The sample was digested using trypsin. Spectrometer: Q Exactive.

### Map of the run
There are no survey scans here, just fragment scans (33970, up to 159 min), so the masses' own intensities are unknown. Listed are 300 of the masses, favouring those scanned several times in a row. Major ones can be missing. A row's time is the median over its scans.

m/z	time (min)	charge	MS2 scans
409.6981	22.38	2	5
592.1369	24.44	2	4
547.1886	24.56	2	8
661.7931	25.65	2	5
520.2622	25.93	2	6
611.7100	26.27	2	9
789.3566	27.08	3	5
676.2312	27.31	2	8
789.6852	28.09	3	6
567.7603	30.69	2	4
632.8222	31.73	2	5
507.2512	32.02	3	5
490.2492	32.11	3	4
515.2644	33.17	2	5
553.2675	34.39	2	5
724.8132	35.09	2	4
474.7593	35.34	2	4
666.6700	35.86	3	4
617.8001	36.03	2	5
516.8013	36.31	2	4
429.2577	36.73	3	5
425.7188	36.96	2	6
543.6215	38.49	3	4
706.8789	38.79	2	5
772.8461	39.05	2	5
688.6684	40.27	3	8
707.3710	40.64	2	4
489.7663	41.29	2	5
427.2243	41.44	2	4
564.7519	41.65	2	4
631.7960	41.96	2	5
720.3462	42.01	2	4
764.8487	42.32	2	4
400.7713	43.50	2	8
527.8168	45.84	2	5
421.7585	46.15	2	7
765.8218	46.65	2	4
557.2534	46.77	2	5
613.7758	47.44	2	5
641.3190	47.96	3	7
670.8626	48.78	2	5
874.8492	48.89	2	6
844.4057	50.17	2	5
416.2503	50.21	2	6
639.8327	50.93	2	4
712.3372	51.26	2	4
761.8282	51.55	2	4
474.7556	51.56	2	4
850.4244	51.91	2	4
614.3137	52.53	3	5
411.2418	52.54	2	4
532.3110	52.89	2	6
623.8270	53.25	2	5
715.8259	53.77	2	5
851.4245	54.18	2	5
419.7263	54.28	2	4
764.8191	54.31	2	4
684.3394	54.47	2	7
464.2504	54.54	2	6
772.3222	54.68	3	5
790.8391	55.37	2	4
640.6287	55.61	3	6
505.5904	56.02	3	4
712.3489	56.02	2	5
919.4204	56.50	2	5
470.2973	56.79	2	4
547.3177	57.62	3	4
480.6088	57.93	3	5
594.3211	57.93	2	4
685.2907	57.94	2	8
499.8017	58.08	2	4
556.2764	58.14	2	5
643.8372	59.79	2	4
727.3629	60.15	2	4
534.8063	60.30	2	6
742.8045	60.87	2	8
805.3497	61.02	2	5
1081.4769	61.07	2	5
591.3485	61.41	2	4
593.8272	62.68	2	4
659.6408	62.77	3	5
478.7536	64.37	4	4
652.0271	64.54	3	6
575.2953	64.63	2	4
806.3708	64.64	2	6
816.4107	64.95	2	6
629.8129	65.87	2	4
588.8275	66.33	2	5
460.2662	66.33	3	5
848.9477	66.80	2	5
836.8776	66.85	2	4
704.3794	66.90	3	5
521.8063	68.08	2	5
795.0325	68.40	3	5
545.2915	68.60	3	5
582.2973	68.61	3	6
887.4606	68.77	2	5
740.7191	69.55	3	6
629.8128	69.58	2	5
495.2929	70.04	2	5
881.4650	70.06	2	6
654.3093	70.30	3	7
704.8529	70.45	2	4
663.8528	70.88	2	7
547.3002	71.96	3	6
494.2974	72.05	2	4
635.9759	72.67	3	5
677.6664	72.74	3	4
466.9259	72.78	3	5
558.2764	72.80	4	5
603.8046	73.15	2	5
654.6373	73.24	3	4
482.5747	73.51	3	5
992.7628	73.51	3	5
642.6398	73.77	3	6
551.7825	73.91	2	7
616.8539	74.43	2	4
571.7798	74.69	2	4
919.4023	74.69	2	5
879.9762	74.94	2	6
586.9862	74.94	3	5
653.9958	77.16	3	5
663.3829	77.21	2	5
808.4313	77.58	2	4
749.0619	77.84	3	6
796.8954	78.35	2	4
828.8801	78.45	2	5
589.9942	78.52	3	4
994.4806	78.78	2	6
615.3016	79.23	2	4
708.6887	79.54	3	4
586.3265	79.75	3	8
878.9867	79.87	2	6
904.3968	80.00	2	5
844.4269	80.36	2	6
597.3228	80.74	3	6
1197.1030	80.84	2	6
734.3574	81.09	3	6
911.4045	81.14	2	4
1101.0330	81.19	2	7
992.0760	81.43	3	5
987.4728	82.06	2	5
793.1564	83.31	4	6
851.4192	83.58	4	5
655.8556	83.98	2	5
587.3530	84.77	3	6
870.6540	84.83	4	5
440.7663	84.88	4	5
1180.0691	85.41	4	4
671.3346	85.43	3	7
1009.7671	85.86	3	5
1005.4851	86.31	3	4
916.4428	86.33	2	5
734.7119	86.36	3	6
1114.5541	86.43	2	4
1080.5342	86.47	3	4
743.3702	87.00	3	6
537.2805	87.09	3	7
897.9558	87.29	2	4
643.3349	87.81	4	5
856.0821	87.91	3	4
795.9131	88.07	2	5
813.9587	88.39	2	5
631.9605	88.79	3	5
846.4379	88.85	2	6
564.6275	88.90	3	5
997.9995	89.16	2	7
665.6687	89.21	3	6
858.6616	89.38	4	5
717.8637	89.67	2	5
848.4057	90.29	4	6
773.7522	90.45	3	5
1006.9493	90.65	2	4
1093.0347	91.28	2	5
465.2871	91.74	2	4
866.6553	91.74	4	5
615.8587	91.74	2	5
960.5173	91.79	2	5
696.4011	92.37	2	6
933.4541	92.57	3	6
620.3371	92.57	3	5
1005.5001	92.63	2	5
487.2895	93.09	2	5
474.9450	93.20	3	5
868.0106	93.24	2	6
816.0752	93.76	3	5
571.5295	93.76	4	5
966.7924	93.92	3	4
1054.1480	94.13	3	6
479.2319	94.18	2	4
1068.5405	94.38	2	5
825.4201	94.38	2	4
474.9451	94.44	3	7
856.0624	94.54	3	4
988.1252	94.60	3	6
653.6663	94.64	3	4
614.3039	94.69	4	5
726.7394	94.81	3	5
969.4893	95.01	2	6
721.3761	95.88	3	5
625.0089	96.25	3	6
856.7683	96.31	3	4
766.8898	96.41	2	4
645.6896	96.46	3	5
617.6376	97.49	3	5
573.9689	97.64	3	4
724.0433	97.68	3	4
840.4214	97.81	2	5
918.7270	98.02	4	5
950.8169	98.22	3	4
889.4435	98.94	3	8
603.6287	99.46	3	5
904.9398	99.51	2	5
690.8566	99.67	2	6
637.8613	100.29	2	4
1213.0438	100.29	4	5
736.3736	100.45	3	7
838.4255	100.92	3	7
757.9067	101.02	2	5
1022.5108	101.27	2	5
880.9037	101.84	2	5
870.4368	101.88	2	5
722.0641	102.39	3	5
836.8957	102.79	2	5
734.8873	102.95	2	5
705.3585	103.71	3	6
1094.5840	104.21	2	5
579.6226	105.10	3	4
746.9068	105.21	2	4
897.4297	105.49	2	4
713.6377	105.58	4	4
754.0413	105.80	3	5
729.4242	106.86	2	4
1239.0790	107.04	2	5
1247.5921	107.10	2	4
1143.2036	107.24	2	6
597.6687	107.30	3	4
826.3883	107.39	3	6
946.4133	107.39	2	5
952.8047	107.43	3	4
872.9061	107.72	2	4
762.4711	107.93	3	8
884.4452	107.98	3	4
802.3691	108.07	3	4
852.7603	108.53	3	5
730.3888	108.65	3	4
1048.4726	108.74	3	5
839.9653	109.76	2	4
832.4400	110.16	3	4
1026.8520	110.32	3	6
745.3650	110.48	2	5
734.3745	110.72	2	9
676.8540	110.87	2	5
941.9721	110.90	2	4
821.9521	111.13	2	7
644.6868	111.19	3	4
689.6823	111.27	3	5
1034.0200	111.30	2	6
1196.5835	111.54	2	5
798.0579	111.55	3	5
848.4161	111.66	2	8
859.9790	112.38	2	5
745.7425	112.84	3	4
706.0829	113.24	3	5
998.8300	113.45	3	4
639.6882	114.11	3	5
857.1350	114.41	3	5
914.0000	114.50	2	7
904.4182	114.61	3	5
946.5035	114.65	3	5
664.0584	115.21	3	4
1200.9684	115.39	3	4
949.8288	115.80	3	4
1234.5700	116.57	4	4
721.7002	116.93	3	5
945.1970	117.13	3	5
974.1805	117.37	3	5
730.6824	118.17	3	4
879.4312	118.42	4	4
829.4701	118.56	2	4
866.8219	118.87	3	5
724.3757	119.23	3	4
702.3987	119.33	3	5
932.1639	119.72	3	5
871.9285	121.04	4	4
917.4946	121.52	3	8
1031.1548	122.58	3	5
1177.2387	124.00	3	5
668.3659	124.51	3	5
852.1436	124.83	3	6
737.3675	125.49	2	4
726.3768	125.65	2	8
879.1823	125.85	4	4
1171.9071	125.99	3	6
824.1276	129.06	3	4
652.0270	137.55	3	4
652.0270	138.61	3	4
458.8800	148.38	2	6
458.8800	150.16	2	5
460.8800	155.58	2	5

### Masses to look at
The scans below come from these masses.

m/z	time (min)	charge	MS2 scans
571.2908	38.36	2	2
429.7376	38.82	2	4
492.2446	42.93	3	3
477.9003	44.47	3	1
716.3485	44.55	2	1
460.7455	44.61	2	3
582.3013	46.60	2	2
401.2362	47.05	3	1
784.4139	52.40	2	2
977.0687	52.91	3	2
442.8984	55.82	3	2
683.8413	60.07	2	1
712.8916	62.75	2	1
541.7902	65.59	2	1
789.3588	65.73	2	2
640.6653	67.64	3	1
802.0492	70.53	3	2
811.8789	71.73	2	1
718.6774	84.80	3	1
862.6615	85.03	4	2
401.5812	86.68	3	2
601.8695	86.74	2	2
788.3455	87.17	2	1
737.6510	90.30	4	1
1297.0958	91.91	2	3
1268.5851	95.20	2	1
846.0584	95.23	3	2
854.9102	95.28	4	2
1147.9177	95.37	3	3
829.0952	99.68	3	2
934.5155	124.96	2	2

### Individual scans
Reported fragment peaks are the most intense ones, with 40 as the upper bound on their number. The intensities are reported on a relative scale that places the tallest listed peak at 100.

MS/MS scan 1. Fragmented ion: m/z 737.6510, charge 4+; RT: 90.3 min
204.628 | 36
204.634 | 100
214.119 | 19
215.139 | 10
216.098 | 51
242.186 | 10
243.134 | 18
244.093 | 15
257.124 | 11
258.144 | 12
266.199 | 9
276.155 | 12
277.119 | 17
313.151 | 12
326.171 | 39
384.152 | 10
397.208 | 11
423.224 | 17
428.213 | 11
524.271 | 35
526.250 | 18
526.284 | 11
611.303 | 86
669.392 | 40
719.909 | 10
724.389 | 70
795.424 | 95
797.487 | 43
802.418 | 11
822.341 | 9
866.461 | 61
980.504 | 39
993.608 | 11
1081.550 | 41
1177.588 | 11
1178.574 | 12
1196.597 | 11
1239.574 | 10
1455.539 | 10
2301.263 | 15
Candidates:
1. KLGEQLKPVEAEFLAVNTNAALSTFEK (99%)
Fragment ions:
y2 276.155
y3 423.224
y4 524.271
y5 611.303
y6 724.389
y7 795.424
y8 866.461
y9 980.504
y10 1081.550
b2 242.186
b6 669.392
b7 797.487
b9 993.608
y2-H2O 258.144
y11-H2O 1177.588
y11-NH3 1178.574
internal-VN 214.119
internal-NT 216.098
internal-NAA 257.124
internal-EF 277.119
internal-PVE 326.171
internal-PVEA 397.208
internal-LGEQ 428.213
internal-PVEAE 526.250

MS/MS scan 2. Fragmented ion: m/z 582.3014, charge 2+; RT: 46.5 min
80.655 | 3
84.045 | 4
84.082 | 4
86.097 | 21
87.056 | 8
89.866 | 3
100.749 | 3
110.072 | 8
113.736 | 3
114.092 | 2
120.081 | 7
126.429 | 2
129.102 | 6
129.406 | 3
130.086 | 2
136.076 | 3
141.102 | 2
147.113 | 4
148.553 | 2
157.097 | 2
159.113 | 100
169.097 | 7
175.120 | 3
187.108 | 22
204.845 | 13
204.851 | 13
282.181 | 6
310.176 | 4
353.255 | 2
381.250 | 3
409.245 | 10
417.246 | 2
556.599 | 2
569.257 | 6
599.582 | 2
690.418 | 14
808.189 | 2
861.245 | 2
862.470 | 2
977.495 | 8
Candidates:
1. SVDGDPAIVYK (99%)
Fragment ions:
y1 147.113
y2 310.176
y3 409.245
y6 690.418
y8 862.470
y9 977.495
b2 187.108
y1-H2O 129.102
y1-NH3 130.086
b2-H2O 169.097
a2 159.113
internal-PAI 282.181
internal-PAIV 381.250
immonium K-NH3 84.082
immonium L/I 86.097
immonium Y 136.076

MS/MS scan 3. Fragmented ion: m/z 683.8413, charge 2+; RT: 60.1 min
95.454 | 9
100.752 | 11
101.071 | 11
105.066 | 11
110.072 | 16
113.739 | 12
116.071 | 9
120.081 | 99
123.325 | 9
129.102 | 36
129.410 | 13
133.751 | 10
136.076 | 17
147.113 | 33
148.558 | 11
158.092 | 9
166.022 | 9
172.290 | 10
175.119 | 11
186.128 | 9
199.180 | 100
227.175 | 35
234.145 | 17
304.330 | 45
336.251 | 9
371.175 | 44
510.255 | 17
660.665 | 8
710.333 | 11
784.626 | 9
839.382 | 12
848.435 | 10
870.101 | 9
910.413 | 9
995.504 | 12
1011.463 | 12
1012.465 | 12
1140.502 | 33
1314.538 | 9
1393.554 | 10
Candidates:
1. LLETGE(+14.02)AEFESK (70%)
Fragment ions:
y1 147.113
y2 234.145
y4 510.255
y6 710.333
y8 910.413
y9 1011.463
y10 1140.502
b2 227.175
y1-H2O 129.102
a2 199.180
immonium F 120.081
y9 isotope 1012.465

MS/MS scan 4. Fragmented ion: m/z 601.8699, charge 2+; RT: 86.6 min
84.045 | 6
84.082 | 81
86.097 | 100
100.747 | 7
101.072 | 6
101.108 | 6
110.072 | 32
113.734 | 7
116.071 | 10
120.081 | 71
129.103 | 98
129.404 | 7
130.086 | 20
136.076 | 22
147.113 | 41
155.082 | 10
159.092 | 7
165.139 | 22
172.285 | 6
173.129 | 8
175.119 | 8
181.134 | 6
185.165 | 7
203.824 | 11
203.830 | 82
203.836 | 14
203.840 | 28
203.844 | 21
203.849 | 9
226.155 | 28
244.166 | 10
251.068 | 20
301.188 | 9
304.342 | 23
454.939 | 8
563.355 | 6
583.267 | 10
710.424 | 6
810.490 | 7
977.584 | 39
Candidates:
1. KPPGIFGLFVK (99%)
Fragment ions:
y1 147.113
y5 563.355
y6 710.424
y9 977.584
b2 226.155
b8 810.490
y1-H2O 129.103
y1-NH3 130.086
a1 101.108
immonium K-NH3 84.082
immonium L/I 86.097
immonium F 120.081

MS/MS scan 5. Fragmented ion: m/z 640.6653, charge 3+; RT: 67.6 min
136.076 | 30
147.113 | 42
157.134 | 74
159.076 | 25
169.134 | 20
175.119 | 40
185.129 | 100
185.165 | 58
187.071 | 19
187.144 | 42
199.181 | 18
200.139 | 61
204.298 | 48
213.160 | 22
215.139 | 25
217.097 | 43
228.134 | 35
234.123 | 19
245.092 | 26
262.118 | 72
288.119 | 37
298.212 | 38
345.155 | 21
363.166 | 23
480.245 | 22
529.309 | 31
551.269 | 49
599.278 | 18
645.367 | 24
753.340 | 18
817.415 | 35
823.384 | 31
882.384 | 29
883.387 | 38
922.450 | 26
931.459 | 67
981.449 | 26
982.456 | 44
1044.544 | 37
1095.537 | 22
Candidates:
1. QREHVFTVVVEDFGEK as its M+1 isotope (65%)
Fragment ions:
y1 147.113
y4 480.245
y7 823.384
y8 922.450
b4 551.269

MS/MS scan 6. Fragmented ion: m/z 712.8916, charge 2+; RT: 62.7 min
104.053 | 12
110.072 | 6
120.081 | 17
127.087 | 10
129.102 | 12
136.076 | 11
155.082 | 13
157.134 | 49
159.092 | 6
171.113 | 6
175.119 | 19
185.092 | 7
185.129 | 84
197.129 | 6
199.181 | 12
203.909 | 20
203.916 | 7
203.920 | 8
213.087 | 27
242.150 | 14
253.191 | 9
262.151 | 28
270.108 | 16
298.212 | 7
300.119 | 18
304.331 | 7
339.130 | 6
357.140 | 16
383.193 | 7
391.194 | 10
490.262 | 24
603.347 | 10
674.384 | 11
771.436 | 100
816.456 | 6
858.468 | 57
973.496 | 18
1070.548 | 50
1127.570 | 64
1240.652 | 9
Candidates:
1. LALGPDSPAIVESR (99%)
Fragment ions:
y1 175.119
y2 262.151
y3 391.194
y4 490.262
y5 603.347
y6 674.384
y7 771.436
y8 858.468
y9 973.496
y10 1070.548
y11 1127.570
y12 1240.652
b2 185.129
b3 298.212
a2 157.134
internal-GP-CO 127.087
internal-GP 155.082
internal-LG 171.113
internal-SP 185.092
internal-PD 213.087
internal-ALG 242.150
internal-GPD 270.108
internal-PDS 300.119
internal-GPDS 357.140
internal-LGPD 383.193

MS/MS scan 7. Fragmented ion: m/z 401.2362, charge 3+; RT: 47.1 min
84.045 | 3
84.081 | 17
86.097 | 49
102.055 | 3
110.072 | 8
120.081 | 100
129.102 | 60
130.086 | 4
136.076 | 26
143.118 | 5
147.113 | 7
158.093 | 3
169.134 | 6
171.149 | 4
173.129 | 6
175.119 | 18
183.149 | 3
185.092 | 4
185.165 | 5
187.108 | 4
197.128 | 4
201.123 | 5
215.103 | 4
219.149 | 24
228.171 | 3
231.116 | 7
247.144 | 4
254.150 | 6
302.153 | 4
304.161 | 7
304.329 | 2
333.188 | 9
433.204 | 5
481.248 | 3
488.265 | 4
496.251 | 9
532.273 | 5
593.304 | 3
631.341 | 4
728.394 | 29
Candidates:
1. FVVKPVVEER (99%)
Fragment ions:
y1 175.119
y2 304.161
y3 433.204
y4 532.273
y5 631.341
y6 728.394
b2 247.144
y1-NH3 158.093
a2 219.149
internal-PV-CO 169.134
internal-PV 197.128
internal-VK 228.171
immonium E-H2O 84.045
immonium K-NH3 84.081
immonium E 102.055
immonium F 120.081

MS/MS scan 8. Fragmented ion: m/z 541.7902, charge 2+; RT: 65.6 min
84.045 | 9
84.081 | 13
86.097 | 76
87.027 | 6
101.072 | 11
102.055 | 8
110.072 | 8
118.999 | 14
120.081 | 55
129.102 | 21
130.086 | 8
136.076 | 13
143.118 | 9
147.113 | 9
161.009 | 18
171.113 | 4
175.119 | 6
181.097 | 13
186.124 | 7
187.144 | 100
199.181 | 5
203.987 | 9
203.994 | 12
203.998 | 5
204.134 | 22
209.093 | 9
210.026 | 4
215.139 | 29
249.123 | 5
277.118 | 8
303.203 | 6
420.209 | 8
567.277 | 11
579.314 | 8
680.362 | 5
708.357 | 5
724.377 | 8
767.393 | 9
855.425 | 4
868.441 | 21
Candidates:
1. TLTSIFSEGK (99%)
Fragment ions:
y1 147.113
y2 204.134
y4 420.209
y5 567.277
y6 680.362
y7 767.393
y8 868.441
b2 215.139
y1-H2O 129.102
y1-NH3 130.086
y2-H2O 186.124
a2 187.144
immonium E-H2O 84.045
immonium K-NH3 84.081
immonium L/I 86.097
immonium E 102.055
immonium F 120.081

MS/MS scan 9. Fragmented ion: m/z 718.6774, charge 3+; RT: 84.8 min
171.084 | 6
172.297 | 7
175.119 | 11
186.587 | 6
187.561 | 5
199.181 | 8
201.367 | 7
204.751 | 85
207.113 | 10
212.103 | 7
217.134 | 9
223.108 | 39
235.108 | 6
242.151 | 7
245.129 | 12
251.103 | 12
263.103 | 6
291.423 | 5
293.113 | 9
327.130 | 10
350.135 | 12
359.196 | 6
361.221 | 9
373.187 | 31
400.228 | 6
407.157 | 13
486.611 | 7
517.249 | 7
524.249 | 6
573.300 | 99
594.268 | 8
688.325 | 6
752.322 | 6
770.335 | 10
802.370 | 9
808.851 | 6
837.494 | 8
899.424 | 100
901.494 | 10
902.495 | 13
Candidates:
1. SYYENLPFQLPNDPDVSR (90%)
Fragment ions:
y1 175.119
y3 361.221
y5 573.300
y6 688.325
y7 802.370
y8 899.424
b2 251.103
b6 770.335
b6-H2O 752.322
a2 223.108
internal-PN 212.103
internal-PF-CO 217.134
internal-QL 242.151
internal-PF 245.129
internal-YE 293.113
internal-PND 327.130
internal-PFQ 373.187
internal-YEN 407.157

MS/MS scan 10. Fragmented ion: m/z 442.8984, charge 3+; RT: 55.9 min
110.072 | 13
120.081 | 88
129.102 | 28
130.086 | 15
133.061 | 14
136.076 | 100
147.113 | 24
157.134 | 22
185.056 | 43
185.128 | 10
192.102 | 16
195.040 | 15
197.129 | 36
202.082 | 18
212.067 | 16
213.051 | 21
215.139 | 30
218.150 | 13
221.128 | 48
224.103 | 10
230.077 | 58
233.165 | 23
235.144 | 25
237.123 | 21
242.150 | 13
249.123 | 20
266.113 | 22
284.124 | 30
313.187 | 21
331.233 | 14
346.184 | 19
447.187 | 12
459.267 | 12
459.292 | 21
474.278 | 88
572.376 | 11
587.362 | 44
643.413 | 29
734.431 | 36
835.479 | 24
Candidates:
1. DNVYTFIGNRK (99%)
Fragment ions:
y1 147.113
y4 474.278
y5 587.362
y6 734.431
y7 835.479
b2 230.077
y1-H2O 129.102
y1-NH3 130.086
b2-H2O 212.067
b2-NH3 213.051
a2 202.082
internal-TF-CO 221.128
internal-TF 249.123
immonium F 120.081
immonium Y 136.076

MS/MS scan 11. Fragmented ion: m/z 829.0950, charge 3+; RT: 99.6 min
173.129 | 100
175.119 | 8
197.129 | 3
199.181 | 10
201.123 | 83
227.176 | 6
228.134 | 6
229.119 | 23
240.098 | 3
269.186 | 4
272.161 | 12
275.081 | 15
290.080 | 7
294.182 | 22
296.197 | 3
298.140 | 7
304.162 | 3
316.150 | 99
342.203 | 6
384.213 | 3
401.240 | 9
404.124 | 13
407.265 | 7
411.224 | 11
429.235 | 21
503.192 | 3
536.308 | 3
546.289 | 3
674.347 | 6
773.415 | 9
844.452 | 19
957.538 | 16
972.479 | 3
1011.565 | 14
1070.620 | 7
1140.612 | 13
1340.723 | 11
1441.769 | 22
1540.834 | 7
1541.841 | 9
Candidates:
1. SLDLLNC(+57.02)EVTSIEGYRVEIFK (99%)
Fragment ions:
y2 294.182
y3 407.265
y4 536.308
y8 1011.565
y9 1140.612
y11 1340.723
y12 1441.769
y13 1540.834
y16^2+ 972.479
b2 201.123
b3 316.150
b4 429.235
b3-H2O 298.140
b4-H2O 411.224
a2 173.129
a4 401.240
internal-LL-CO 199.181
internal-LL 227.176
internal-LN 228.134
internal-LD 229.119
internal-NC(+57.02) 275.081
internal-C(+57.02)E 290.080
internal-LDL 342.203
internal-NC(+57.02)E 404.124
internal-NC(+57.02)EV 503.192
y13 isotope 1541.841
Probable second peptide in the scan: SIALTM(+15.99)EGPLEEQLLAVQELER [z=3] - y1 175.119, b3 272.161, y2 304.162, y4 546.289, y5 674.347, y6 773.415, y7 844.452, y8 957.538, y9 1070.620

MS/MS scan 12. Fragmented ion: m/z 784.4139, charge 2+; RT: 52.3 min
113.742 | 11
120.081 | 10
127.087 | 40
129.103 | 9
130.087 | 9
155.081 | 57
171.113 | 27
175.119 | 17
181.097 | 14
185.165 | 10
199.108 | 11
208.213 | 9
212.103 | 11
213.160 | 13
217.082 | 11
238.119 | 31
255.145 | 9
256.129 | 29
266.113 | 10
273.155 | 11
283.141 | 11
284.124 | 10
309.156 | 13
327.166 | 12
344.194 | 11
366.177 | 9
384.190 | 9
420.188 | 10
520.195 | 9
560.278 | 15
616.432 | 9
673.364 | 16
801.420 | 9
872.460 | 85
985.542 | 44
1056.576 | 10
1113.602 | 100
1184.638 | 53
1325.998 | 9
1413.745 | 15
Candidates:
1. GPTQAGAIAQLQQER (99%)
Fragment ions:
y1 175.119
y4 560.278
y5 673.364
y6 801.420
y7 872.460
y8 985.542
y9 1056.576
y10 1113.602
y11 1184.638
y13 1413.745
b2 155.081
b3 256.129
b4 384.190
b3-H2O 238.119
b4-H2O 366.177
a2 127.087
internal-PT-CO 171.113
internal-PT-H2O 181.097
internal-PT 199.108
internal-PTQ-H2O 309.156
internal-PTQ 327.166

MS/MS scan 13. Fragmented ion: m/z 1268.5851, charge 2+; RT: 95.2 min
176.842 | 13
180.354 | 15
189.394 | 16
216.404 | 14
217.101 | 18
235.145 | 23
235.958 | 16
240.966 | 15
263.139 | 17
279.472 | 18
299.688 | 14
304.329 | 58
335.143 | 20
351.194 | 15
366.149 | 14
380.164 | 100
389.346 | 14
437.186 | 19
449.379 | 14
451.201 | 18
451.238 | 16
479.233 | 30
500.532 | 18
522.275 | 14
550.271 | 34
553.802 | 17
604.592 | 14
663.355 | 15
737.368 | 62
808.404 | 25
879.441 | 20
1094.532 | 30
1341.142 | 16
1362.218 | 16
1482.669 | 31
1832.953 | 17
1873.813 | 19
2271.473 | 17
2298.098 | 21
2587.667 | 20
Candidates:
1. LCYVALDFEQEMNTAASSSSLEK (90%)
Fragment ions:
y7 737.368
y8 808.404
y9 879.441
y11 1094.532
y14 1482.669
y17 1873.813
b2 217.101
b3 380.164
b4 479.233
b5 550.271
b6 663.355
a4 451.238
a5 522.275
internal-YV-CO 235.145
internal-YV 263.139
internal-CYV 366.149
internal-CYVA 437.186

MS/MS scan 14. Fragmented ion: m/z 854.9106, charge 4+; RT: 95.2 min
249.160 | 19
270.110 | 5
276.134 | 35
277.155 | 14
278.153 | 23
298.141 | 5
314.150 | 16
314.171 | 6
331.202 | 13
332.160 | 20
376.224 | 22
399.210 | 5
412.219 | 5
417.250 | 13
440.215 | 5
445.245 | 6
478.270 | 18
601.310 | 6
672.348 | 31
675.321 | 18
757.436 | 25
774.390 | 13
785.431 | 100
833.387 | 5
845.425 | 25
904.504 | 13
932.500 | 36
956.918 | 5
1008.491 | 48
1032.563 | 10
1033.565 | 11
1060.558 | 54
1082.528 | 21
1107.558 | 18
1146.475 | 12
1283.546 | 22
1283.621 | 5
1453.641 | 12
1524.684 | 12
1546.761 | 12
Candidates:
1. FRAPEALFQPSFLGMEAAGIHETC(+57.02)YN(+0.98)SIMK (85%)
Fragment ions:
y2 278.153
y4 478.270
y9 1146.475
y10 1283.546
y12 1453.641
y13 1524.684
y17^2+ 956.918
b5 601.310
b6 672.348
b7 785.431
b8 932.500
b9 1060.558
a7 757.436
a8 904.504
a9 1032.563
internal-FQ 276.134
internal-APE 298.141
internal-PSF-H2O 314.150
internal-EAL 314.171
internal-PSF 332.160
internal-PSFL 445.245
a9 isotope 1033.565

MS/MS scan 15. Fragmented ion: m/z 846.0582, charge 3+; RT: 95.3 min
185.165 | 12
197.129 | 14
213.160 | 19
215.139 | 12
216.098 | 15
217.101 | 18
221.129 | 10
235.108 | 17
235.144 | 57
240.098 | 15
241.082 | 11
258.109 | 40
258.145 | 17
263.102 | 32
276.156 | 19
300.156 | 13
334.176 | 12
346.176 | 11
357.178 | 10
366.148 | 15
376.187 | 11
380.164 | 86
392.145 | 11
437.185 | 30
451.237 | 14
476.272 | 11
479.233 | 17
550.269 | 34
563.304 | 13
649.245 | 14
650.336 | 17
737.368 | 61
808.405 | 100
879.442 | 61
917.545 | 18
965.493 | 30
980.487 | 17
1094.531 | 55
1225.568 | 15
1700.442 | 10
The same neutral mass as scan 13, at another charge and at about the same time. Shared peaks include scan 13's b2, b3, b4, b5, y7, y8, y9 and y11.
Candidates:
1. LCYVALDFEQEMNTAASSSSLEK (99%)
Fragment ions:
y2 276.156
y4 476.272
y5 563.304
y6 650.336
y7 737.368
y8 808.405
y9 879.442
y10 980.487
y11 1094.531
y12 1225.568
b2 217.101
b3 380.164
b4 479.233
b5 550.269
y2-H2O 258.145
a4 451.237
internal-NT 216.098
internal-DF-CO 235.108
internal-EQ-H2O 240.098
internal-EQ 258.109
internal-DF 263.102
internal-ALD 300.156
internal-YVA 334.176
internal-CYV 366.148
internal-LDF 376.187
internal-DFE 392.145
internal-CYVA 437.185

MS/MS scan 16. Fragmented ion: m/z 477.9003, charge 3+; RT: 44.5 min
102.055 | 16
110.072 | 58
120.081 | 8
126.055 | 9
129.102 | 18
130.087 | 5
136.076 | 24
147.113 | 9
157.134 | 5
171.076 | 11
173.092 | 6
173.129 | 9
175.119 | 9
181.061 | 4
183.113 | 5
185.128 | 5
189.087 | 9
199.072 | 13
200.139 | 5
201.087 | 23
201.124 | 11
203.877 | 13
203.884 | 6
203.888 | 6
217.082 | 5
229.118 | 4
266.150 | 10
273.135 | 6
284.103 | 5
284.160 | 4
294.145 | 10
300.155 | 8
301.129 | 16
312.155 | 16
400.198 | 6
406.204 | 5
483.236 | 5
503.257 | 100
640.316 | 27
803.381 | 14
Candidates:
1. ESLAEVYHPSSGR (99%)
Fragment ions:
y1 175.119
y4 406.204
y5 503.257
y6 640.316
y7 803.381
b2 217.082
b2-H2O 199.072
b3-H2O 312.155
a1 102.055
a2 189.087
internal-LA-CO 157.134
internal-AE-CO 173.092
internal-SL-CO 173.129
internal-SL-H2O 183.113
internal-LA 185.128
internal-AE 201.087
internal-SL 201.124
internal-EV 229.118
internal-YH-CO 273.135
internal-AEV 300.155
internal-YH 301.129
internal-VYH 400.198
immonium H 110.072
immonium Y 136.076

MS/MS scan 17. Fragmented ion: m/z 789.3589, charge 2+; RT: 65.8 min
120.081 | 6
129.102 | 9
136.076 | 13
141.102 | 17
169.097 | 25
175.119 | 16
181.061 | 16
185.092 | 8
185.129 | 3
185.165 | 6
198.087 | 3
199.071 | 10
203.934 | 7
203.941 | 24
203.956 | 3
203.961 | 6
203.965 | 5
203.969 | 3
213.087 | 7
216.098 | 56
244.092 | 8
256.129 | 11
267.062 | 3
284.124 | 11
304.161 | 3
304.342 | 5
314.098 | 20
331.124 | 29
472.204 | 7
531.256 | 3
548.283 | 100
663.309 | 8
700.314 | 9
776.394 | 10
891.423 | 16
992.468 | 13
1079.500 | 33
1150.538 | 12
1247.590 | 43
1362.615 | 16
Candidates:
1. SQDPASTDLDPFER (99%)
Fragment ions:
y1 175.119
y2 304.161
y4 548.283
y5 663.309
y6 776.394
y7 891.423
y8 992.468
y9 1079.500
y10 1150.538
y11 1247.590
y12 1362.615
b2 216.098
b3 331.124
y4-NH3 531.256
b2-H2O 198.087
b2-NH3 199.071
b3-NH3 314.098
internal-PA-CO 141.102
internal-PA 169.097
internal-DP-CO 185.092
internal-DP 213.087
internal-QD 244.092
internal-PAS 256.129
internal-DPA 284.124
internal-PASTD 472.204
immonium F 120.081

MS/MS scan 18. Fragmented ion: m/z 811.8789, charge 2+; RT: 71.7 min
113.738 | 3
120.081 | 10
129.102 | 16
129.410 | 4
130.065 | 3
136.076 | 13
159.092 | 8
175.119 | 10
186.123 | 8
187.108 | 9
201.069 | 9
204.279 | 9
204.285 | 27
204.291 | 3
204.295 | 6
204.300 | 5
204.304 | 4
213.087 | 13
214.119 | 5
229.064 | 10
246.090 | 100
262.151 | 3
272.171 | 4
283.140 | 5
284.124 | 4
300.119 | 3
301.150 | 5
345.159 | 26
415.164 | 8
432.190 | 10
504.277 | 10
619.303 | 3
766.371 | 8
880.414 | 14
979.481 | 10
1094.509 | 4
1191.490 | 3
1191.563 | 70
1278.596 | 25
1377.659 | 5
Candidates:
1. MNVSPDVNFDELSR (99%)
Fragment ions:
y1 175.119
y2 262.151
y4 504.277
y5 619.303
y6 766.371
y7 880.414
y8 979.481
y9 1094.509
y10 1191.563
y11 1278.596
y12 1377.659
b2 246.090
b3 345.159
b4 432.190
b2-NH3 229.064
b4-NH3 415.164
internal-NV-CO 186.123
internal-VS 187.108
internal-PD 213.087
internal-NV 214.119
internal-NVS-H2O 283.140
internal-SPD 300.119
internal-NVS 301.150
immonium F 120.081

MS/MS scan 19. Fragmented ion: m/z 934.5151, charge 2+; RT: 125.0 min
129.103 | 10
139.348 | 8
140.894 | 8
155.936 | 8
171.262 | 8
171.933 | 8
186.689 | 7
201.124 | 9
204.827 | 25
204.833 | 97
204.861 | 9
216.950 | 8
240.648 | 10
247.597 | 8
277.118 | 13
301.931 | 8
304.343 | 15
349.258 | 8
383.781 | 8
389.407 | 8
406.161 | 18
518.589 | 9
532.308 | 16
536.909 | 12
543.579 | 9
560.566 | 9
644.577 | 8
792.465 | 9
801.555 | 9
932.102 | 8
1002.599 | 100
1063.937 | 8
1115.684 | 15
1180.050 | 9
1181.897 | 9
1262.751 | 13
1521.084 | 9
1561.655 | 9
Candidates:
1. ISFEEFLPIFLSIGQK (90%)
Fragment ions:
y5 532.308
y7 792.465
y9 1002.599
y10 1115.684
y11 1262.751
b2 201.124
y1-H2O 129.103
internal-FEE 406.161

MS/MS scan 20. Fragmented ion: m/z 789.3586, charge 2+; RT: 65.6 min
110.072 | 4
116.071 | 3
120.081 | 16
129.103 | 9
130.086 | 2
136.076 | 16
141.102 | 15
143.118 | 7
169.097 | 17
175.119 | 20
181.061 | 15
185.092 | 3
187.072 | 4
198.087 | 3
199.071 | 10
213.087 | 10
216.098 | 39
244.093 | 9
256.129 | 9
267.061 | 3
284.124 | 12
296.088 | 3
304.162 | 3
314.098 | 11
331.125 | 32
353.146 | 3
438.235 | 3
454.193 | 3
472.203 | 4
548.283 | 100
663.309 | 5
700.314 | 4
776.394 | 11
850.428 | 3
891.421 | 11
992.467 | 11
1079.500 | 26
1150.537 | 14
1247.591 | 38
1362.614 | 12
Same precursor as scan 17 and at about the same time. Shared peaks include scan 17's y5, y6, y7, y8, y9, y10, y11 and y12.
Candidates:
1. SQDPASTDLDPFER (99%)
Fragment ions:
y1 175.119
y2 304.162
y4 548.283
y5 663.309
y6 776.394
y7 891.421
y8 992.467
y9 1079.500
y10 1150.537
y11 1247.591
y12 1362.614
b2 216.098
b3 331.125
b2-H2O 198.087
b2-NH3 199.071
b3-NH3 314.098
internal-PA-CO 141.102
internal-PA 169.097
internal-DP-CO 185.092
internal-DP 213.087
internal-QD 244.093
internal-PAS 256.129
internal-DPA 284.124
internal-PASTD 472.203
immonium F 120.081

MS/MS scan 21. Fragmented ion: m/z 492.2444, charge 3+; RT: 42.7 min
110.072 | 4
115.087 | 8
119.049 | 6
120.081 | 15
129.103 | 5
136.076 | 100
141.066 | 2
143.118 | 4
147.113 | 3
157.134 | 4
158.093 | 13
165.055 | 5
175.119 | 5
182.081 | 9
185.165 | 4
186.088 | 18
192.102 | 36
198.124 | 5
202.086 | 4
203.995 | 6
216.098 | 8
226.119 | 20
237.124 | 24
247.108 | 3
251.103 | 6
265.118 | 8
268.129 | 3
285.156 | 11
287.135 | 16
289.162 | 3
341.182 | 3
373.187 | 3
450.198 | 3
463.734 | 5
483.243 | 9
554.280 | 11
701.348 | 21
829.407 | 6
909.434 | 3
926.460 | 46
Candidates:
1. YTNAVPQFAGHNR (99%)
Fragment ions:
y1 175.119
y2 289.162
y4 483.243
y5 554.280
y6 701.348
y7 829.407
y8 926.460
y8^2+ 463.734
b2 265.118
b4 450.198
y1-NH3 158.093
y8-NH3 909.434
b2-H2O 247.108
a2 237.124
internal-NA 186.088
internal-PQ-CO 198.124
internal-TN 216.098
internal-PQ 226.119
internal-NAV 285.156
internal-TNA 287.135
internal-PQF 373.187
immonium H 110.072
immonium F 120.081
immonium Y 136.076

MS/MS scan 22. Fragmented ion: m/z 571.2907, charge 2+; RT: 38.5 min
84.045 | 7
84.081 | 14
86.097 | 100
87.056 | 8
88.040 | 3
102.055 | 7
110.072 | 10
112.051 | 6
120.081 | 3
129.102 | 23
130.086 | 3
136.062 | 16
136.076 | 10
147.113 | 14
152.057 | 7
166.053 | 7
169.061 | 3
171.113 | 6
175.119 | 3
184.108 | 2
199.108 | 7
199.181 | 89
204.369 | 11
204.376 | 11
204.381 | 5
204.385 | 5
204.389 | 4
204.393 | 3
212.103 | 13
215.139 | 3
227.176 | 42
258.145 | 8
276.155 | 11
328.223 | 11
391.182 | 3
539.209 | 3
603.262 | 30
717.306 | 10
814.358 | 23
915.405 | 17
Candidates:
1. LITPNPDDEK (99%)
Fragment ions:
y1 147.113
y2 276.155
y3 391.182
y5 603.262
y6 717.306
y7 814.358
y8 915.405
b2 227.176
b3 328.223
y1-H2O 129.102
y1-NH3 130.086
y2-H2O 258.145
a2 199.181
internal-TP-CO 171.113
internal-PN-CO 184.108
internal-TP 199.108
internal-PN 212.103
internal-IT 215.139
internal-PNPDD 539.209
immonium E-H2O 84.045
immonium K-NH3 84.081
immonium L/I 86.097
immonium N 87.056
immonium D 88.040
immonium E 102.055

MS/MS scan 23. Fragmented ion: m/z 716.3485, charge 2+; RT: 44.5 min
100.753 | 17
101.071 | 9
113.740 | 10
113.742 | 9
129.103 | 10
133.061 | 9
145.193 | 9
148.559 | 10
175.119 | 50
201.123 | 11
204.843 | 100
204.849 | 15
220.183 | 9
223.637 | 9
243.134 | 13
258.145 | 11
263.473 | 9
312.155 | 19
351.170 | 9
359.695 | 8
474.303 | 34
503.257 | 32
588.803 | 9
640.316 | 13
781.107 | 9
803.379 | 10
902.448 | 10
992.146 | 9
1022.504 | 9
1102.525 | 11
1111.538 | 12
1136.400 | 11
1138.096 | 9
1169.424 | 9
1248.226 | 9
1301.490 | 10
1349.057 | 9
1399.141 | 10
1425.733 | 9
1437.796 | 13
Same neutral mass as scan 16, at another charge and at about the same time. Shared peaks include that scan's y1, y5, y6 and y7.
Candidates:
1. ESLAEVYHPSSGR (98%)
Fragment ions:
y1 175.119
y5 503.257
y6 640.316
y7 803.379
y8 902.448
y10 1102.525
b3-H2O 312.155

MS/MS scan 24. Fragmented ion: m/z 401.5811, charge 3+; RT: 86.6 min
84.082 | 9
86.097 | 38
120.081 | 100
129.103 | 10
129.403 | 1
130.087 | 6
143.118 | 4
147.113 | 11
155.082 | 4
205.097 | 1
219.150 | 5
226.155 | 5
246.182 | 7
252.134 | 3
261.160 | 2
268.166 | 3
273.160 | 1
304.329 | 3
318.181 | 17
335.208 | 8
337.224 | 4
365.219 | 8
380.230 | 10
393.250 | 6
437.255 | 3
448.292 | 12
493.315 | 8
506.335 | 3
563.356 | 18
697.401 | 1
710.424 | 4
Same neutral mass as scan 4, in a different charge state and at about the same time. The peaks in common include that scan's b2, y1, y5 and y6.
Candidates:
1. KPPGIFGLFVK (99%)
Fragment ions:
y1 147.113
y2 246.182
y3 393.250
y4 506.335
y5 563.356
y6 710.424
b2 226.155
b4 380.230
b5 493.315
b7 697.401
y1-H2O 129.103
y1-NH3 130.087
internal-PG 155.082
internal-FG 205.097
internal-PPG 252.134
internal-IF 261.160
internal-PGI 268.166
internal-GIF 318.181
internal-PPGI 365.219
immonium K-NH3 84.082
immonium L/I 86.097
immonium F 120.081

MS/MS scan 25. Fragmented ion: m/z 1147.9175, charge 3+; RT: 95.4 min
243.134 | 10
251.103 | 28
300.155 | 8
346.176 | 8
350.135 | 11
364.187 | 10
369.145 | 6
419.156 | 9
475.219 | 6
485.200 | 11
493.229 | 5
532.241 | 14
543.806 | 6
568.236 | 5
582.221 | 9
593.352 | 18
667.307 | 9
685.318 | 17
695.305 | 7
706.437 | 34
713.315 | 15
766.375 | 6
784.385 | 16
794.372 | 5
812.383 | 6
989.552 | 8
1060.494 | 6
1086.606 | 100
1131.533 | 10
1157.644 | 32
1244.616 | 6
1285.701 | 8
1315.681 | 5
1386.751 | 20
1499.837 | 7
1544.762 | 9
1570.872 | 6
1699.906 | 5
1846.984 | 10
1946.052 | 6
Candidates:
1. SYIEGYVPSQGDTVVFEAITQAPPADLPHALR (99%)
Fragment ions:
y5 593.352
y6 706.437
y9 989.552
y10 1086.606
y10^2+ 543.806
y11 1157.644
y12 1285.701
y13 1386.751
y14 1499.837
y15 1570.872
y16 1699.906
y17 1846.984
y18 1946.052
y25^2+ 1315.681
b2 251.103
b3 364.187
b4 493.229
b6 713.315
b7 812.383
b3-H2O 346.176
b4-H2O 475.219
b5-H2O 532.241
b6-H2O 695.305
b7-H2O 794.372
a6 685.318
a7 784.385
internal-IE 243.134
internal-IEG 300.155
internal-EGY 350.135
internal-PSQGD 485.200

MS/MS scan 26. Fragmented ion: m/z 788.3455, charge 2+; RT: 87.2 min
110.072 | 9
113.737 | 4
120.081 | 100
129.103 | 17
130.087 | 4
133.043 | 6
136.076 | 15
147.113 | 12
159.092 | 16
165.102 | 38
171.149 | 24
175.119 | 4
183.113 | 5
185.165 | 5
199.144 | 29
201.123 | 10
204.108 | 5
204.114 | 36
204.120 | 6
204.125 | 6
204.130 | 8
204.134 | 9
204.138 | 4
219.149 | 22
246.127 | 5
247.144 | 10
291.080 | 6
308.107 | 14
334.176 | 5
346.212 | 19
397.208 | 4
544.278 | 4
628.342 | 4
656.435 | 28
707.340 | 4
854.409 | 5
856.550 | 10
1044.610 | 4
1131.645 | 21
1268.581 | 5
Candidates:
1. FC(+57.02)LDGEFYFYSK (99%)
Fragment ions:
y1 147.113
y3 397.208
y4 544.278
y5 707.340
y6 854.409
y10 1268.581
b2 308.107
y1-H2O 129.103
y1-NH3 130.087
immonium F 120.081
immonium C(cam) 133.043
immonium Y 136.076

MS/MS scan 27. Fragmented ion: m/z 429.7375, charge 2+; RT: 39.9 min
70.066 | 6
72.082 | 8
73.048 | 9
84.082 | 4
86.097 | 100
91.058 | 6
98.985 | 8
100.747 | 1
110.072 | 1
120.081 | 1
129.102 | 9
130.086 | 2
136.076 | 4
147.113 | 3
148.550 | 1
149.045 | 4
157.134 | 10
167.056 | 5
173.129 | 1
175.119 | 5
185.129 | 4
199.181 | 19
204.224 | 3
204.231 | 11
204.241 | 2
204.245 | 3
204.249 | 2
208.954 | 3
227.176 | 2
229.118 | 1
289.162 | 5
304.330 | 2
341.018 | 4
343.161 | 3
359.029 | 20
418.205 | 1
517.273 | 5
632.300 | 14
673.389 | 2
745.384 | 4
Candidates:
1. IDIVENR (65%)
2. LLDVEGGR (20%)
Another sequence also explains some of the peaks.
Fragment ions, taking the likeliest candidate:
y1 175.119
y2 289.162
y3 418.205
y4 517.273
y6 745.384
b2 229.118
internal-VEN 343.161
immonium V 72.082
immonium L/I 86.097

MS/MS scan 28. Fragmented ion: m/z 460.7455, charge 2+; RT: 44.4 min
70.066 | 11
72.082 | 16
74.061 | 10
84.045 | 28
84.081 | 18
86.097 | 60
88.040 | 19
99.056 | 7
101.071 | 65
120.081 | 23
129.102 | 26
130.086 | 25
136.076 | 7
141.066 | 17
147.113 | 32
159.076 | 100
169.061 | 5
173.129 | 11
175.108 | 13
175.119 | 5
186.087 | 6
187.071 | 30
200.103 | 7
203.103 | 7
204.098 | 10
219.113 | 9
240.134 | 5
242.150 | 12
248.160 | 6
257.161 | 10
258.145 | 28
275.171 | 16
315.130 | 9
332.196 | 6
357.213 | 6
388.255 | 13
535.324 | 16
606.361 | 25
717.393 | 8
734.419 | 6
Candidates:
1. DAQAFLQK (99%)
Fragment ions:
y1 147.113
y2 275.171
y3 388.255
y4 535.324
y5 606.361
y6 734.419
b2 187.071
b3 315.130
y1-H2O 129.102
y1-NH3 130.086
y2-H2O 257.161
y2-NH3 258.145
y6-NH3 717.393
b2-H2O 169.061
a1 88.040
a2 159.076
internal-AQ 200.103
internal-AF 219.113
internal-LQ 242.150
internal-AFL 332.196
immonium Q-NH3 84.045
immonium K-NH3 84.081
immonium L/I 86.097
immonium Q 101.071
immonium F 120.081

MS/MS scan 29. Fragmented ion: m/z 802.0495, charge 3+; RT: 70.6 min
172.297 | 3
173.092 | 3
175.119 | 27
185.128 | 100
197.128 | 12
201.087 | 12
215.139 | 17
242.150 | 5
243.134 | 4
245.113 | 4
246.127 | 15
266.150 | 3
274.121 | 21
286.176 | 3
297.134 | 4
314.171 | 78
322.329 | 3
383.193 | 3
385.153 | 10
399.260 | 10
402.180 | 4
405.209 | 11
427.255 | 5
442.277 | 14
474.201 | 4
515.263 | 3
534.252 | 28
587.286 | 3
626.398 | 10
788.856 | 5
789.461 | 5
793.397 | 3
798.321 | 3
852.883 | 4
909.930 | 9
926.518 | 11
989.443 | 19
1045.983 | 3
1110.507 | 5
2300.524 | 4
Candidates:
1. LAEIC(+57.02)LQLEEEEARADETER (90%)
Fragment ions:
y1 175.119
y3 405.209
y4 534.252
y13^2+ 788.856
y14^2+ 852.883
y16^2+ 989.443
y17^2+ 1045.983
y18^2+ 1110.507
b2 185.128
b3 314.171
b4 427.255
b5 587.286
a3 286.176
a4 399.260
internal-AE-CO 173.092
internal-AE 201.087
internal-EI-CO 215.139
internal-LQ 242.150
internal-EI 243.134
internal-IC(+57.02)-CO 246.127
internal-IC(+57.02) 274.121
internal-C(+57.02)LQ 402.180
internal-AEIC(+57.02) 474.201
internal-IC(+57.02)LQ 515.263

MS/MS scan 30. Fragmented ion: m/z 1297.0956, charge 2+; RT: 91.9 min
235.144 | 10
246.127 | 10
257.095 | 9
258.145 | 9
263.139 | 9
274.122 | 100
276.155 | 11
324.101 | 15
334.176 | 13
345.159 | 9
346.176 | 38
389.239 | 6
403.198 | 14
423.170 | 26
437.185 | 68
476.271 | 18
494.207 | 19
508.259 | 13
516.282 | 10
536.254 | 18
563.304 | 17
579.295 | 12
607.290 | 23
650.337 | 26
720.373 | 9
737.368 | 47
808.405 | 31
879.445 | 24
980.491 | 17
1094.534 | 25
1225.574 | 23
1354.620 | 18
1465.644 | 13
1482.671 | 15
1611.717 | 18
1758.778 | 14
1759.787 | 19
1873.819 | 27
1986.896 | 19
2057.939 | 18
Compared with scan 13, the neutral mass is about 57.02 Da heavier. Recurring here: that scan's y7, y8, y9, y11, y14 and y17. Moved by the same mass: that scan's b2 to 274.122, b3 to 437.185, b4 to 536.254, b5 to 607.290, b6 to 720.373.
Candidates:
1. LC(+57.02)YVALDFEQEMNTAASSSSLEK (99%)
Fragment ions:
y2 276.155
y3 389.239
y4 476.271
y5 563.304
y6 650.337
y7 737.368
y8 808.405
y9 879.445
y10 980.491
y11 1094.534
y12 1225.574
y13 1354.620
y14 1482.671
y15 1611.717
y16 1758.778
y17 1873.819
y18 1986.896
y19 2057.939
b2 274.122
b3 437.185
b4 536.254
b5 607.290
b6 720.373
y2-H2O 258.145
y14-NH3 1465.644
a2 246.127
a4 508.259
a5 579.295
internal-YV-CO 235.144
internal-YV 263.139
internal-C(+57.02)Y 324.101
internal-YVA 334.176
internal-C(+57.02)YV 423.170
internal-C(+57.02)YVA 494.207
y16 isotope 1759.787

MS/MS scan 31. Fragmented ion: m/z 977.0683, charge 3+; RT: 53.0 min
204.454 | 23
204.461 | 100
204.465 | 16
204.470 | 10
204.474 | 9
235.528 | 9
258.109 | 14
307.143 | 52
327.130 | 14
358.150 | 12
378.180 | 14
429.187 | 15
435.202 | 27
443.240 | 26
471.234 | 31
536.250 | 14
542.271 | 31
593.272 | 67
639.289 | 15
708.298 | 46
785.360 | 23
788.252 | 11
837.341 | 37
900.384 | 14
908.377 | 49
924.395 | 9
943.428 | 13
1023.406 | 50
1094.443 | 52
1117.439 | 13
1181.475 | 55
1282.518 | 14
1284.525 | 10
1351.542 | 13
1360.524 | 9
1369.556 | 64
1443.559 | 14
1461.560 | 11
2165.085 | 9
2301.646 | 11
Candidates:
1. IGGGWANEDGC(+57.02)QDTVSTSADAEDGTGAC(+57.02)K (99%)
Fragment ions:
y2 307.143
y3 378.180
y4 435.202
y5 536.250
y6 593.272
y7 708.298
y8 837.341
y9 908.377
y10 1023.406
y11 1094.443
y12 1181.475
y13 1282.518
y14 1369.556
y26^2+ 1351.542
b5 471.234
b6 542.271
b8 785.360
b9 900.384
b11 1117.439
b13 1360.524
b14 1461.560
b7-NH3 639.289
b14-H2O 1443.559
a5 443.240
internal-ADA 258.109
internal-GGGW 358.150
internal-GWAN 429.187

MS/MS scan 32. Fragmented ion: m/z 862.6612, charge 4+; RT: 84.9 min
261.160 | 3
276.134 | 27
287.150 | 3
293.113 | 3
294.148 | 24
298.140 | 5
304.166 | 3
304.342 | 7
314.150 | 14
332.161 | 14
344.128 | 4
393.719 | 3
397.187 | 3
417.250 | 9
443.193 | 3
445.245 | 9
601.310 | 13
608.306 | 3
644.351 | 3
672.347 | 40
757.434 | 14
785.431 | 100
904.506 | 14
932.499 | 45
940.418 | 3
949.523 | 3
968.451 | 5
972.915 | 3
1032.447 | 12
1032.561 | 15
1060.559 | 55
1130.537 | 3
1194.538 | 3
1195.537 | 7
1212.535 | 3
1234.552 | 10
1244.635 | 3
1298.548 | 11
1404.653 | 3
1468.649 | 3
Against scan 14, the neutral mass is about 31.00 Da heavier. Shared peaks include scan 14's b5, b6, b7, b8 and b9.
Candidates:
1. FRAPEALFQPSFLGM(+15.99)EAAGIHETC(+57.02)YNSIM(+15.99)K (90%)
Fragment ions:
y2 294.148
y5 608.306
y8 1032.447
y10 1298.548
y12 1468.649
y21^2+ 1194.538
b5 601.310
b6 672.347
b7 785.431
b8 932.499
b9 1060.559
b11 1244.635
y8-CH4SO 968.451
y10-CH4SO 1234.552
y12-CH4SO 1404.653
b2-NH3 287.150
a6 644.351
a7 757.434
a8 904.506
a9 1032.561
internal-LF 261.160
internal-FQ 276.134
internal-APE 298.140
internal-PSF-H2O 314.150
internal-PSF 332.161
internal-PSFL 445.245

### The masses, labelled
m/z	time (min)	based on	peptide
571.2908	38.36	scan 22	LITPNPDDEK
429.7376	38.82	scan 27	IDIVENR (uncertain)
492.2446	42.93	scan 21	YTNAVPQFAGHNR
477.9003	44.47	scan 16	ESLAEVYHPSSGR
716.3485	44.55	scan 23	ESLAEVYHPSSGR
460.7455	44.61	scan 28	DAQAFLQK
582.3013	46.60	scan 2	SVDGDPAIVYK
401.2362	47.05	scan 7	FVVKPVVEER
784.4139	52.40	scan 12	GPTQAGAIAQLQQER
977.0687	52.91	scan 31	IGGGWANEDGC(+57.02)QDTVSTSADAEDGTGAC(+57.02)K
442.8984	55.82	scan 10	DNVYTFIGNRK
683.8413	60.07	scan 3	LLETGE(+14.02)AEFESK (uncertain)
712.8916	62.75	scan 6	LALGPDSPAIVESR
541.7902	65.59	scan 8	TLTSIFSEGK
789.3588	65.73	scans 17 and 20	SQDPASTDLDPFER
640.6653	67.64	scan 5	QREHVFTVVVEDFGEK as its M+1 isotope (uncertain)
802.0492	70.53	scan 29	LAEIC(+57.02)LQLEEEEARADETER
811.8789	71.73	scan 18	MNVSPDVNFDELSR
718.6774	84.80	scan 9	SYYENLPFQLPNDPDVSR
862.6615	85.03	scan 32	FRAPEALFQPSFLGM(+15.99)EAAGIHETC(+57.02)YNSIM(+15.99)K
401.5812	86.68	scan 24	KPPGIFGLFVK
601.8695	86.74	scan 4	KPPGIFGLFVK
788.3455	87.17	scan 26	FC(+57.02)LDGEFYFYSK
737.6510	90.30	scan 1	KLGEQLKPVEAEFLAVNTNAALSTFEK
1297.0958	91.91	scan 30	LC(+57.02)YVALDFEQEMNTAASSSSLEK
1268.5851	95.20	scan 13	LCYVALDFEQEMNTAASSSSLEK
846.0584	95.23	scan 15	LCYVALDFEQEMNTAASSSSLEK
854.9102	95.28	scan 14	FRAPEALFQPSFLGMEAAGIHETC(+57.02)YN(+0.98)SIMK
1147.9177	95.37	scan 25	SYIEGYVPSQGDTVVFEAITQAPPADLPHALR
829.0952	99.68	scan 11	SLDLLNC(+57.02)EVTSIEGYRVEIFK
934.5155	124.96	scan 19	ISFEEFLPIFLSIGQK